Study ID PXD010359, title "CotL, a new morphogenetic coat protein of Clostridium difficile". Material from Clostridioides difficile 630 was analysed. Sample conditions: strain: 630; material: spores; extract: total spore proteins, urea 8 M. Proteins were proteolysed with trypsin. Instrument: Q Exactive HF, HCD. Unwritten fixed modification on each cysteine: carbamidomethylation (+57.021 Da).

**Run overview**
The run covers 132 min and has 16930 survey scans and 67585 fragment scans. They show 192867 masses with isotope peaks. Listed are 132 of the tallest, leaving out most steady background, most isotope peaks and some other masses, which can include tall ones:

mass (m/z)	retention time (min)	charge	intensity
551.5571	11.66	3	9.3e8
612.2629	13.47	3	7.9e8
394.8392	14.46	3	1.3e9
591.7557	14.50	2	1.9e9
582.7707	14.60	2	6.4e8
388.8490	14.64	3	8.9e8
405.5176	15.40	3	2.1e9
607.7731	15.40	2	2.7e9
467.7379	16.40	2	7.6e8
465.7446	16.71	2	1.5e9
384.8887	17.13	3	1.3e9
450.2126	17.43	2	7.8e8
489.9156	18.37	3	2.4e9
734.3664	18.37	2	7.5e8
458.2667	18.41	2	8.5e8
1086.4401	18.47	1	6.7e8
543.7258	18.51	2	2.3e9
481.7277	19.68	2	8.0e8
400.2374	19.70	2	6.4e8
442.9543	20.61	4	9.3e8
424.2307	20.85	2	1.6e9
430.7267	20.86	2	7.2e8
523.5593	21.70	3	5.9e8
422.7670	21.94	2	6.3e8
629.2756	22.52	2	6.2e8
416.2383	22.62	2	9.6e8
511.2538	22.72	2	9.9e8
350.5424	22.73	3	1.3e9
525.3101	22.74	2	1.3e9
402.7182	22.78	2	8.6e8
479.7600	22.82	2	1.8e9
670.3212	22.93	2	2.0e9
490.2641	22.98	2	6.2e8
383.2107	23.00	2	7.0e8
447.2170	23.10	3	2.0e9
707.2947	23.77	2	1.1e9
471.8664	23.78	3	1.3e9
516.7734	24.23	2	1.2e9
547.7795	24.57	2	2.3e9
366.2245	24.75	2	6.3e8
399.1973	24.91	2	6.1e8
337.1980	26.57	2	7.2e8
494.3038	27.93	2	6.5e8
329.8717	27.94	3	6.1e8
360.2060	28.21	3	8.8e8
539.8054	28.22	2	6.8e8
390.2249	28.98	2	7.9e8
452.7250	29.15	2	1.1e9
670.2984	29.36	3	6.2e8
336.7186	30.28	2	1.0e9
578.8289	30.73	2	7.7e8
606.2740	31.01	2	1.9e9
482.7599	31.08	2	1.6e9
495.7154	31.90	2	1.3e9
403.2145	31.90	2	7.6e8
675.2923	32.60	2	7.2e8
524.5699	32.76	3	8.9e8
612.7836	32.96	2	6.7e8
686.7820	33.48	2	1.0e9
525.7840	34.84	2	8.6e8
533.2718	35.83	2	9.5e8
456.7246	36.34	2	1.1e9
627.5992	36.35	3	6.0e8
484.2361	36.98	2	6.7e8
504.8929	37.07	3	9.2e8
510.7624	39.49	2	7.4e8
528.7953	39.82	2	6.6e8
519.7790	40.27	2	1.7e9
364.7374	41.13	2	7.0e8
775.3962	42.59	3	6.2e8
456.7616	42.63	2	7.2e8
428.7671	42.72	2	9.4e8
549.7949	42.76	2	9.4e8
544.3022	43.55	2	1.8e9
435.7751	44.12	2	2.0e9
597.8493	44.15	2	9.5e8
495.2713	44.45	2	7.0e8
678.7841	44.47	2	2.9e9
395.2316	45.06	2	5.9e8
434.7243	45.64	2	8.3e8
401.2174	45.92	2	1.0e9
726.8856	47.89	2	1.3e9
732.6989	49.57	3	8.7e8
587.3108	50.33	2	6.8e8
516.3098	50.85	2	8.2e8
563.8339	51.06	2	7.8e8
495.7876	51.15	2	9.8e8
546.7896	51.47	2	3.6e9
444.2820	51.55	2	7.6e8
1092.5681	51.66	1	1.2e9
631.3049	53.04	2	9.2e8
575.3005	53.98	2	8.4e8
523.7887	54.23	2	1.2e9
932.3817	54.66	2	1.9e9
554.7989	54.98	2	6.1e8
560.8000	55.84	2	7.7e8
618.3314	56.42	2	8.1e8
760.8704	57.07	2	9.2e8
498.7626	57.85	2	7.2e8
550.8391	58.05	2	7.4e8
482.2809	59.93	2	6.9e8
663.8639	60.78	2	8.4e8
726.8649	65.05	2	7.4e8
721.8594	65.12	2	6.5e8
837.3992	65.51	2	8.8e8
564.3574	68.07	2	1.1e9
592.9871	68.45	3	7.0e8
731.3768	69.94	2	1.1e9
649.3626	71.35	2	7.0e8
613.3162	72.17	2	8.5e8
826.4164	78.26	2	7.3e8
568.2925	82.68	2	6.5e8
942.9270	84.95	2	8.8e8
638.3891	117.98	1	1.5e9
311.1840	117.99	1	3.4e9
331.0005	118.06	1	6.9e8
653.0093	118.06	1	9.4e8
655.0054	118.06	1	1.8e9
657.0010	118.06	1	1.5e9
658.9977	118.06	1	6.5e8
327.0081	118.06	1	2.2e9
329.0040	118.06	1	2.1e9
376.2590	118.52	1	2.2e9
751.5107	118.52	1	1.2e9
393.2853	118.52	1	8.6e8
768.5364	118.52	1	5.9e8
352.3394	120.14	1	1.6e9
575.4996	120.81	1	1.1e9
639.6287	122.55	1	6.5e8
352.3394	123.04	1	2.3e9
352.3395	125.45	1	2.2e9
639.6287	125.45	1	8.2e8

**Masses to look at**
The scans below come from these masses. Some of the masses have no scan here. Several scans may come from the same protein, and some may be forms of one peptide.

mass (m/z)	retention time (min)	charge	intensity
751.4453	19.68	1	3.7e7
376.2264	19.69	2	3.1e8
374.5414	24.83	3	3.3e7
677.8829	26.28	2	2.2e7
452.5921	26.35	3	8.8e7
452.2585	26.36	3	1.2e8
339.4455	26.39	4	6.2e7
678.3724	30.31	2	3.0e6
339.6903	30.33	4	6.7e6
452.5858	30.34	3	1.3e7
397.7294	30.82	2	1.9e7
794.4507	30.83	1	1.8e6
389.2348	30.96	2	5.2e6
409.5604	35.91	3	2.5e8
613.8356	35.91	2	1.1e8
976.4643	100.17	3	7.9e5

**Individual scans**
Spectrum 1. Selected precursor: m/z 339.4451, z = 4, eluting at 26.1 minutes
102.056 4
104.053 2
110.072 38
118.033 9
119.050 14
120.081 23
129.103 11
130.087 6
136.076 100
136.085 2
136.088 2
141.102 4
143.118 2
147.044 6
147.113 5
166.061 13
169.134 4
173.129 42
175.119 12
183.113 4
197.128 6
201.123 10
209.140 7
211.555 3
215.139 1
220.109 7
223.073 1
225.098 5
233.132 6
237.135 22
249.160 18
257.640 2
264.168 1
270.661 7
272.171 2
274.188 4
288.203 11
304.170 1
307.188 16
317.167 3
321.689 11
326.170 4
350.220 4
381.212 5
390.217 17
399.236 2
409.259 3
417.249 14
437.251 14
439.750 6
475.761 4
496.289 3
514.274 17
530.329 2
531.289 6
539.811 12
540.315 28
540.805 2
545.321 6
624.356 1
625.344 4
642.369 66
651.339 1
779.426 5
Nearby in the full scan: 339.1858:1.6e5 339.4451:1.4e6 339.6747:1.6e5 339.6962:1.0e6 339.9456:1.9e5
Fragment matches: {"Imm-Y": 136.076, "y5": 642.369, "int IS-CO": 173.129, "Imm-H": 110.072, "int VH": 237.135, "a2": 249.160, "y6 2+": 390.217, "y3": 417.249, "int SLVH": 437.251, "y9 2+": 539.811, "y1-H2O": 129.103, "y5 2+": 321.689, "int IS": 201.123, "int VH-CO": 209.140, "y4": 545.321, "y9-NH3 2+": 531.289, "y7 2+": 439.750, "y1-NH3": 130.087, "y1": 147.113, "y6": 779.426, "int IS-H2O": 183.113, "y5-NH3": 625.344, "int LVH": 350.220, "y8 2+": 496.289}
Call: YISLVHPQNRK
Estimated probability: 99%
Protein: (R)-2-hydroxyisocaproyl-CoA dehydratase beta subunit (hadC, Q5U923)

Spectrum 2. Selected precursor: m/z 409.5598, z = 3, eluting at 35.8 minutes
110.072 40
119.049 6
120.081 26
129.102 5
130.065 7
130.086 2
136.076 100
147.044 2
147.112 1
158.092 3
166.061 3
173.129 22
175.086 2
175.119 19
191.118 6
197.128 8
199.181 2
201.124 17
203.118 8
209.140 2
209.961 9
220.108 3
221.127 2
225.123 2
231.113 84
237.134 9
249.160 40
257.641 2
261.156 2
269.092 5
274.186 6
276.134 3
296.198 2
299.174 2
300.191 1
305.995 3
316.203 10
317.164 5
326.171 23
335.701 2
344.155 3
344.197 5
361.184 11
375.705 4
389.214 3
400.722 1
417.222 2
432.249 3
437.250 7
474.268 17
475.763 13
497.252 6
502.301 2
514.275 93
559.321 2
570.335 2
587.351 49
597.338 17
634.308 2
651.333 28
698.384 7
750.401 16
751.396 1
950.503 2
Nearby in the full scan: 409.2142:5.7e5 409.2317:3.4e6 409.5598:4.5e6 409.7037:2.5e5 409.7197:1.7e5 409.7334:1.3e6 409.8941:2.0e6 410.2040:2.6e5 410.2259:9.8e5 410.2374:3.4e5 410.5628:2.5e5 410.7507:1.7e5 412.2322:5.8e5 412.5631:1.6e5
Relative to scan 1, the neutral mass is about 128.09 Da lighter. Moved by the same mass, divided by the ion's charge: that scan's y4 to 417.222 (y3 here), y5 to 514.275 (y4 here), y5 2+ to 257.641 (y4 2+ here), y6 to 651.333 (y5 here), y6 2+ to 326.171 (y5 2+ here).
Fragment matches: {"Imm-Y": 136.076, "y4": 514.275, "Imm-H": 110.072, "a2": 249.160, "y5": 651.333, "y5 2+": 326.171, "int IS-CO": 173.129, "y1": 175.119, "int IS": 201.124, "y6": 750.401, "y8 2+": 475.763, "int VH": 237.134, "int SLVH": 437.250, "y4-NH3": 497.252, "y6 2+": 375.705, "y7 2+": 432.249, "y1-NH3": 158.092, "int VH-CO": 209.140, "y3": 417.222, "y4 2+": 257.641, "y5-NH3": 634.308, "int SLV": 300.191}
Call: YISLVHPQNR
Estimated probability: 99%
Protein: (R)-2-hydroxyisocaproyl-CoA dehydratase beta subunit (hadC, Q5U923)

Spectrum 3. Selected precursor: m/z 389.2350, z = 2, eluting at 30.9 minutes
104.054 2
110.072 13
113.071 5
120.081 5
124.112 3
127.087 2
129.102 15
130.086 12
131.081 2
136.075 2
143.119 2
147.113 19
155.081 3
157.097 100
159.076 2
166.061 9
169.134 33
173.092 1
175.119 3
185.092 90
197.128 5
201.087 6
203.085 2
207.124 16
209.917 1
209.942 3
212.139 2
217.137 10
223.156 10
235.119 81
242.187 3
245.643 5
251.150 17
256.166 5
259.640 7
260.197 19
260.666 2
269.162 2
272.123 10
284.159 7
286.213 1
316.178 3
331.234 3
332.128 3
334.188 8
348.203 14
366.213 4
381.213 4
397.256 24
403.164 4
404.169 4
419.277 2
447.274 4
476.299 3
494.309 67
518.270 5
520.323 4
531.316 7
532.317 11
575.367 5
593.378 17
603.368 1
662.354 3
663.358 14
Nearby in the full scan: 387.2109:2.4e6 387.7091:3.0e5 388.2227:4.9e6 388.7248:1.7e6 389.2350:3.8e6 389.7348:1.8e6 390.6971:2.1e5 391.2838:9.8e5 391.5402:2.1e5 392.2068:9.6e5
Fragment matches: {"a2": 157.097, "b2": 185.092, "int PH": 235.119, "y4": 494.309, "int VP-CO": 169.134, "y3": 397.256, "y1": 147.113, "y2": 260.197, "int HI": 251.150, "y5": 593.378, "int PH-CO": 207.124, "y1-H2O": 129.102, "int PHI": 348.203, "Imm-H": 110.072, "y1-NH3": 130.086, "int HI-CO": 223.156, "int VPH": 334.188, "b3": 284.159, "b5 2+": 259.640, "b5": 518.270, "a3": 256.166, "int VP": 197.128, "int VPHI": 447.274, "b4": 381.213, "y4-H2O": 476.299, "y2-H2O": 242.187}
Call: (+26)-SAVPHIK
Estimated probability: 80%
Protein: (R)-2-hydroxyisocaproyl-CoA dehydratase beta subunit (hadC, Q5U923), if the peptide is right

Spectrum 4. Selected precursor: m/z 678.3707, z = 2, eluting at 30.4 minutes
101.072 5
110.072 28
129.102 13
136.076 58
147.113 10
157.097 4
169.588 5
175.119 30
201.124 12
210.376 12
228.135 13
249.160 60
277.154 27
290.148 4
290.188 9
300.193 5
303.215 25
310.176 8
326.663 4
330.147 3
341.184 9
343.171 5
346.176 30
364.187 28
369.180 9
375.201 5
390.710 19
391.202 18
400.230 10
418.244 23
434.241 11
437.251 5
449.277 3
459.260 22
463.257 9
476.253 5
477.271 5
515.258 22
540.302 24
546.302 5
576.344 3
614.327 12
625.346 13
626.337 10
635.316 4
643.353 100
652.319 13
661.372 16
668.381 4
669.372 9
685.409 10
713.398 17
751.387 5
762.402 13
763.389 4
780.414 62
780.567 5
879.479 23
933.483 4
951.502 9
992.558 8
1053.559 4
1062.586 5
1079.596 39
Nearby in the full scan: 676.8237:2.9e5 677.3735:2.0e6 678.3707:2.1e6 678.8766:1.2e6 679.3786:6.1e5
Relative to scan 1, this peptide measures about 0.98 Da heavier. Recurring here: scan 1's y1. Moved by the same mass, divided by the ion's charge: that scan's y4 to 546.302, y5 to 643.353, y6 to 780.414, y6 2+ to 390.710, y9 2+ to 540.302.
Fragment matches: {"y5": 643.353, "y6": 780.414, "a2": 249.160, "Imm-Y": 136.076, "y9": 1079.596, "b3-H2O": 346.176, "Imm-H": 110.072, "b3": 364.187, "b2": 277.154, "y2": 303.215, "y9 2+": 540.302, "y3": 418.244, "y7": 879.479, "b4-H2O": 459.260, "y6 2+": 390.710, "b6": 713.398, "y1-H2O": 129.102, "int IS": 201.124, "y1": 147.113, "y3-H2O": 400.230, "parent-H2O 2+": 669.372, "y8": 992.558, "int SLV": 300.193, "Imm-Q": 101.072, "b4": 477.271, "y4": 546.302, "int SLVH": 437.251, "y6-NH3": 763.389, "b5": 576.344, "a4": 449.277}
Call: YISLVHPQN(deam)RK
Estimated probability: 85%
Other candidates: YISLVHPQ(deam)NRK (prob. 5%)
Protein: (R)-2-hydroxyisocaproyl-CoA dehydratase beta subunit (hadC, Q5U923)

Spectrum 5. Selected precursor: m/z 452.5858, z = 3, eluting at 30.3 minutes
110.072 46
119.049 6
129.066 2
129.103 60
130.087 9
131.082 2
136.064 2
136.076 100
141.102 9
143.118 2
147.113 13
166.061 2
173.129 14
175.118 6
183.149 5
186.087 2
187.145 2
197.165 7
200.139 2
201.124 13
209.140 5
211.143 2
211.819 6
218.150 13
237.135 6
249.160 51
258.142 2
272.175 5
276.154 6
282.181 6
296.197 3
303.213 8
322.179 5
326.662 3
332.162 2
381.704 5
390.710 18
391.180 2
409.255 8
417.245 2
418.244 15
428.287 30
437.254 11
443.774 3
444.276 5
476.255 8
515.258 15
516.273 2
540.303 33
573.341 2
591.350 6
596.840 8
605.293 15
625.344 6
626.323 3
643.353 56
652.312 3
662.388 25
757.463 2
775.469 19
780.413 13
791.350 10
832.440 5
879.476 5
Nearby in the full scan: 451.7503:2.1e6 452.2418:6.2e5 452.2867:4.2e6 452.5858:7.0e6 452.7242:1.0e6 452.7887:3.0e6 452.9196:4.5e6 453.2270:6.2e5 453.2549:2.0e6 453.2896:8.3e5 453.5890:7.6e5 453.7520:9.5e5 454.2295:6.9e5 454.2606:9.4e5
The same neutral mass as scan 4, at another charge and at about the same time. Recurring here: scan 4's y1, y2, y3, y5, y6, y6 2+, y7 and y9 2+.
Fragment matches: {"Imm-Y": 136.076, "y1-H2O": 129.103, "y5": 643.353, "a2": 249.160, "Imm-H": 110.072, "y9 2+": 540.303, "y6 2+": 390.710, "y3": 418.244, "int IS-CO": 173.129, "y1": 147.113, "int IS": 201.124, "y6": 780.413, "int SLVH": 437.254, "y1-NH3": 130.087, "y2": 303.213, "y10 2+": 596.840, "int VH": 237.135, "int VH-CO": 209.140, "y5 2+": 322.179, "y7": 879.476, "y5-NH3": 626.323}
Call: YISLVHPQN(deam)RK
Estimated probability: 95%
Protein: (R)-2-hydroxyisocaproyl-CoA dehydratase beta subunit (hadC, Q5U923)

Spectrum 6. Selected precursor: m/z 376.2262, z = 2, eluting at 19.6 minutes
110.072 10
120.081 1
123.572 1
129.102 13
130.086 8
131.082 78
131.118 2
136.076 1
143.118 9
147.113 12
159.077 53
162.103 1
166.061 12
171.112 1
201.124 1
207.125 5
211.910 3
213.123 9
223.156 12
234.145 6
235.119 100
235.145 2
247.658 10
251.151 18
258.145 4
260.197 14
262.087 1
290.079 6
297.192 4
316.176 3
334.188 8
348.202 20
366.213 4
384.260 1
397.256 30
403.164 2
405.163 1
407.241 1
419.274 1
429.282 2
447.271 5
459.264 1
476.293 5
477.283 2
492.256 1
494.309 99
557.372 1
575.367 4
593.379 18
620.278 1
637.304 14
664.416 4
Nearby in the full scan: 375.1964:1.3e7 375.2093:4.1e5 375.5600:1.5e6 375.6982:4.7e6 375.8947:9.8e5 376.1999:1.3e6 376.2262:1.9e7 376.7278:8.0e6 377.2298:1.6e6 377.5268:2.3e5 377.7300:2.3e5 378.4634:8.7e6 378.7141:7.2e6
Fragment matches: {"int PH": 235.119, "y4": 494.309, "a2": 131.082, "b2": 159.077, "y3": 397.256, "int PHI": 348.202, "y5": 593.379, "int HI": 251.151, "y2": 260.197, "y1-H2O": 129.102, "y1": 147.113, "int HI-CO": 223.156, "Imm-H": 110.072, "y4 2+": 247.658, "int AV-CO": 143.118, "y1-NH3": 130.086, "int VPH": 334.188, "int PH-CO": 207.125, "int VPHI": 447.271, "y6": 664.416, "y5 2+": 297.192, "b3": 258.145, "y4-NH3": 477.283, "int AV": 171.112, "b5": 492.256}
Call: SAVPHIK
Estimated probability: 99%
Protein: (R)-2-hydroxyisocaproyl-CoA dehydratase beta subunit (hadC, Q5U923)

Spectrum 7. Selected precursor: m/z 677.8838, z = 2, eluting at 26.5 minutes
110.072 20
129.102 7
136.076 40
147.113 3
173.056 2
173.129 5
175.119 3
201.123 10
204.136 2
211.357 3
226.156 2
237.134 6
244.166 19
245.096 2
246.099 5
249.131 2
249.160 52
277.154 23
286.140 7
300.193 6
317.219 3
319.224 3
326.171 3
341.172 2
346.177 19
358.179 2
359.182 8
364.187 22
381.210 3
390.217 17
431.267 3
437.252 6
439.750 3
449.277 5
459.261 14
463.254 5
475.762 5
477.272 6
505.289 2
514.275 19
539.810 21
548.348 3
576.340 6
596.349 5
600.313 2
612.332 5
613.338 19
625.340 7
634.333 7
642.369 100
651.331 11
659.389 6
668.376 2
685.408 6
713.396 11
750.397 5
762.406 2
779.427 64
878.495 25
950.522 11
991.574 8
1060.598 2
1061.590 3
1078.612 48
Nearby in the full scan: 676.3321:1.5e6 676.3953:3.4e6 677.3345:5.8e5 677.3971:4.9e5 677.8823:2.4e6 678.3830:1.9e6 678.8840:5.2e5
The same neutral mass as scan 1, in a different charge state and at about the same time. Recurring here: scan 1's y1, y5, y6, y6 2+, y7 2+ and y9 2+.
Fragment matches: {"y5": 642.369, "y6": 779.427, "a2": 249.160, "y9": 1078.612, "Imm-Y": 136.076, "y7": 878.495, "b2": 277.154, "b3": 364.187, "y9 2+": 539.810, "Imm-H": 110.072, "b3-H2O": 346.177, "y6 2+": 390.217, "b4-H2O": 459.261, "b6": 713.396, "int IS": 201.123, "y8": 991.574, "y1-H2O": 129.102, "y5-NH3": 625.340, "b4": 477.272, "int SLV": 300.193, "int VH": 237.134, "int SLVH": 437.252, "a6": 685.408, "b5": 576.340, "y10 2+": 596.349, "int IS-CO": 173.129, "a4": 449.277, "y1": 147.113, "y7 2+": 439.750, "y9-NH3": 1061.590, "a5": 548.348, "y6-NH3": 762.406, "y9-H2O": 1060.598}
Call: YISLVHPQNRK
Estimated probability: 99%
Protein: (R)-2-hydroxyisocaproyl-CoA dehydratase beta subunit (hadC, Q5U923)

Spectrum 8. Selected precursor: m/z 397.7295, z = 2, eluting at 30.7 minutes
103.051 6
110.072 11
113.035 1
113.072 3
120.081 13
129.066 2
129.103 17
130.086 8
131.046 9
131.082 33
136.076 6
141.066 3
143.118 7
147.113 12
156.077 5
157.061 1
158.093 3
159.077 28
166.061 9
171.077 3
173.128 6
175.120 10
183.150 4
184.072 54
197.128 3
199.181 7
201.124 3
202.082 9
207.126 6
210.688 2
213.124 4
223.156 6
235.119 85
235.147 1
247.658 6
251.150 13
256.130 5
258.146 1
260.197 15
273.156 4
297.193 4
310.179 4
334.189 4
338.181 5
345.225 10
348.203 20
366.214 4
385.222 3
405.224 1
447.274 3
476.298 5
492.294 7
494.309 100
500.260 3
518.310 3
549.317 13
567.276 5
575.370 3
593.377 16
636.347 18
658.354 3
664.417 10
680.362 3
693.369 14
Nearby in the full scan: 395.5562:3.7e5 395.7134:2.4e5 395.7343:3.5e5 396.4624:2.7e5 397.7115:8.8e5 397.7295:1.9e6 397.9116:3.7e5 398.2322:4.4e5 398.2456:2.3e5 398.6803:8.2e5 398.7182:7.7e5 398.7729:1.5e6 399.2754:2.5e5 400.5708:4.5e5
Relative to scan 6, this peptide measures about 43.01 Da heavier. Shared peaks include that scan's y1, y2, y4, y4 2+, y5, y5 2+ and y6. Shifted by that mass: scan 6's b2 to 202.082.
Fragment matches: {"y4": 494.309, "b2-H2O": 184.072, "int PHI": 348.203, "y1-H2O": 129.103, "y5": 593.377, "y2": 260.197, "y1": 147.113, "Imm-H": 110.072, "y6": 664.417, "b2": 202.082, "b1": 131.046, "y1-NH3": 130.086, "y4 2+": 247.658, "a1": 103.051, "y4-H2O": 476.298, "a3": 273.156, "y5 2+": 297.193, "int VPH": 334.189, "int VPHI": 447.274, "int AVPH": 405.224}
Call: (carb)-SAVPHIK
Estimated probability: 90%
Protein: (R)-2-hydroxyisocaproyl-CoA dehydratase beta subunit (hadC, Q5U923)

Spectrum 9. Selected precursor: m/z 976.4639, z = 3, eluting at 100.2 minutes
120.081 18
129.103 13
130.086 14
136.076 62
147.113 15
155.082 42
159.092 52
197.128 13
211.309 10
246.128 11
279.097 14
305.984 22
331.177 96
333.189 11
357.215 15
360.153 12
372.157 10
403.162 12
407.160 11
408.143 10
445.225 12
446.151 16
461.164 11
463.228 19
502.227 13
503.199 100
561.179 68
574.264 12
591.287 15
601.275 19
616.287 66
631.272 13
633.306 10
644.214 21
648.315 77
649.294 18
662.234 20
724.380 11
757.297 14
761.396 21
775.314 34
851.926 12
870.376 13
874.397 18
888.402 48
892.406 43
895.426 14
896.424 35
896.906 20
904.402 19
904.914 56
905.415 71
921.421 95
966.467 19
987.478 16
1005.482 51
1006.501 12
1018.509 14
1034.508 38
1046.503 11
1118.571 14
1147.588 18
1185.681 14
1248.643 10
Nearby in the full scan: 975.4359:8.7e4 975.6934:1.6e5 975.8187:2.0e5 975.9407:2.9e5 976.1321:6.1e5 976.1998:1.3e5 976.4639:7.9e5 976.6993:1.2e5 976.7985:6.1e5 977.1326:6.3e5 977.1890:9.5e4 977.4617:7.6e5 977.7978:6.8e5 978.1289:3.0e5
Fragment matches: {"y2-H2O": 331.177, "y7": 921.421, "y5": 648.315, "y15 2+ 13C": 905.415, "int PGMCD": 561.179, "Imm-Y": 136.076, "y15 2+": 904.914, "Imm-W": 159.092, "b10": 1005.482, "b9": 892.406, "int PG": 155.082, "y8": 1034.508, "b8-H2O": 775.314, "y6": 761.396, "y3": 463.228, "y7-NH3": 904.402, "b9-H2O": 874.397, "b6": 649.294, "y9": 1147.588, "b10-H2O": 987.478, "int PGMC": 446.151, "int LSGV": 357.215, "y1": 147.113, "y4": 591.287, "int YD": 279.097, "b11": 1118.571, "y1-NH3": 130.086, "y1-H2O": 129.103, "b6-H2O": 631.272, "y4-NH3": 574.264, "b4": 407.160, "y10": 1248.643, "int YDE": 408.143}
Call: GAYDELSGVIIPGMCDTLICLGQNW(ox)K via the M+1 peak
Estimated probability: 99%
Protein: (R)-2-hydroxyisocaproyl-CoA dehydratase beta subunit (hadC, Q5U923)

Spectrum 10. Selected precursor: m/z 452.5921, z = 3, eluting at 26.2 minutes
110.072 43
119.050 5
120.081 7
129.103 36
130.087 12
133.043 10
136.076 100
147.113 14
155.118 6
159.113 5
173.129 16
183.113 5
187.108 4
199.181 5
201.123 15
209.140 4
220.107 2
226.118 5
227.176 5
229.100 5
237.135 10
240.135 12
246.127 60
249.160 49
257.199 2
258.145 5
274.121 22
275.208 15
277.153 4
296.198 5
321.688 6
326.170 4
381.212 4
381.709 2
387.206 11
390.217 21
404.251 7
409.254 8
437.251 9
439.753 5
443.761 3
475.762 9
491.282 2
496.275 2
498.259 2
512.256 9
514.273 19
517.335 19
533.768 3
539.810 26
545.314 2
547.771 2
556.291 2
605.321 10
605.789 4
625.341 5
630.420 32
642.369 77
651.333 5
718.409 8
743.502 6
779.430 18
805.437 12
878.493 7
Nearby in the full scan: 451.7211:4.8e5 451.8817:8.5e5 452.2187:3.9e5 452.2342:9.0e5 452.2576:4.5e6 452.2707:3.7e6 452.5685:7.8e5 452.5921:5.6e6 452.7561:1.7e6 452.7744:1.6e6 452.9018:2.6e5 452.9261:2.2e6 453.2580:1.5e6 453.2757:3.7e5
Fragment matches: {"Imm-Y": 136.076, "y5": 642.369, "a2": 249.160, "Imm-H": 110.072, "y1-H2O": 129.103, "y9 2+": 539.810, "y6 2+": 390.217, "y6": 779.430, "int IS-CO": 173.129, "int IS": 201.123, "y1": 147.113, "y1-NH3": 130.087, "int VH": 237.135, "int SLVH": 437.251, "y7": 878.493, "y5 2+": 321.688, "y5-NH3": 625.341, "int PQ": 226.118, "y7 2+": 439.753, "int IS-H2O": 183.113, "int VH-CO": 209.140, "b2": 277.153, "y6-NH3 2+": 381.709, "y4": 545.314}
Call: YISLVHPQNRK via the M+1 peak
Estimated probability: 99%
Protein: (R)-2-hydroxyisocaproyl-CoA dehydratase beta subunit (hadC, Q5U923)

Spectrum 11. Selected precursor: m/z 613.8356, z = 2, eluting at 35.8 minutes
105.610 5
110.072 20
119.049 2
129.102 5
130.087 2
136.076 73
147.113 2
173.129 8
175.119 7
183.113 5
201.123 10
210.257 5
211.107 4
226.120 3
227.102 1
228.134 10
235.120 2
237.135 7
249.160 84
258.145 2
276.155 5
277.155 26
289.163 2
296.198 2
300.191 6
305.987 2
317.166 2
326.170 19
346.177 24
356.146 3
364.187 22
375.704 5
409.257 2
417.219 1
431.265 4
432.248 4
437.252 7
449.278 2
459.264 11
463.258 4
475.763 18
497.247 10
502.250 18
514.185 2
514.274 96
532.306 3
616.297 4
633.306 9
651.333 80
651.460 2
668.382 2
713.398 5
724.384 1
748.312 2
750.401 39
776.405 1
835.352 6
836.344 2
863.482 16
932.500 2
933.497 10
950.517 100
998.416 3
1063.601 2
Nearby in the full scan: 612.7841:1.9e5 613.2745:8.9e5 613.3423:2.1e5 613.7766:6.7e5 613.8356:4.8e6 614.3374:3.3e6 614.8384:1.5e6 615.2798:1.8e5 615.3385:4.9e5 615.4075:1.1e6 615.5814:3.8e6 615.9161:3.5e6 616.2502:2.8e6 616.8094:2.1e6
The same neutral mass as scan 2, at another charge and at about the same time. Recurring here: scan 2's y3, y4, y5, y5 2+, y6, y6 2+, y7 2+ and y8 2+.
Fragment matches: {"y8": 950.517, "y4": 514.274, "a2": 249.160, "y5": 651.333, "Imm-Y": 136.076, "y6": 750.401, "b2": 277.155, "b3-H2O": 346.177, "b3": 364.187, "Imm-H": 110.072, "y5 2+": 326.170, "y8 2+": 475.763, "y7": 863.482, "b4-H2O": 459.264, "int IS": 201.123, "y8-NH3": 933.497, "y4-NH3": 497.247, "int IS-CO": 173.129, "int VH": 237.135, "int SLVH": 437.252, "y1": 175.119, "int SLV": 300.191, "int IS-H2O": 183.113, "b6": 713.398, "y6 2+": 375.704, "y7 2+": 432.248, "y9 2+": 532.306, "int PQ": 226.120, "y9": 1063.601, "int HP": 235.120, "y8-H2O": 932.500, "y2": 289.163, "y3": 417.219}
Call: YISLVHPQNR
Estimated probability: 99%
Protein: (R)-2-hydroxyisocaproyl-CoA dehydratase beta subunit (hadC, Q5U923)

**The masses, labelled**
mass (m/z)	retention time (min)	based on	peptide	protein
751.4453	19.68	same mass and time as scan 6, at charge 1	SAVPHIK	hadC
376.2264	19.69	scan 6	SAVPHIK	hadC
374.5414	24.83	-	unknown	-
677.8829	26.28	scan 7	YISLVHPQNRK	hadC
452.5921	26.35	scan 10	YISLVHPQNRK via the M+1 peak	hadC
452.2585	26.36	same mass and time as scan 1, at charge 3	YISLVHPQNRK	hadC
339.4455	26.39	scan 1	YISLVHPQNRK	hadC
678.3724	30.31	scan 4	YISLVHPQN(deam)RK (site uncertain)	hadC
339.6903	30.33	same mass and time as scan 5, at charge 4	YISLVHPQN(deam)RK	hadC
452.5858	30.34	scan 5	YISLVHPQN(deam)RK	hadC
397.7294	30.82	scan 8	(carb)-SAVPHIK	hadC
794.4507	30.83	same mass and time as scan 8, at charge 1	(carb)-SAVPHIK	hadC
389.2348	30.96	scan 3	(+26)-SAVPHIK (uncertain)	hadC, if the peptide is right
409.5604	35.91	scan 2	YISLVHPQNR	hadC
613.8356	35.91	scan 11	YISLVHPQNR	hadC
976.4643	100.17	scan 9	GAYDELSGVIIPGMCDTLICLGQNW(ox)K via the M+1 peak	hadC

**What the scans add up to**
- Scans 1, 2, 4, 5, 6, 7, 8, 9, 10 and 11: 4 peptides of (R)-2-hydroxyisocaproyl-CoA dehydratase beta subunit (hadC, Q5U923). These scans cover residues 85-128 of its 375 residues. Scan 3 may belong here too.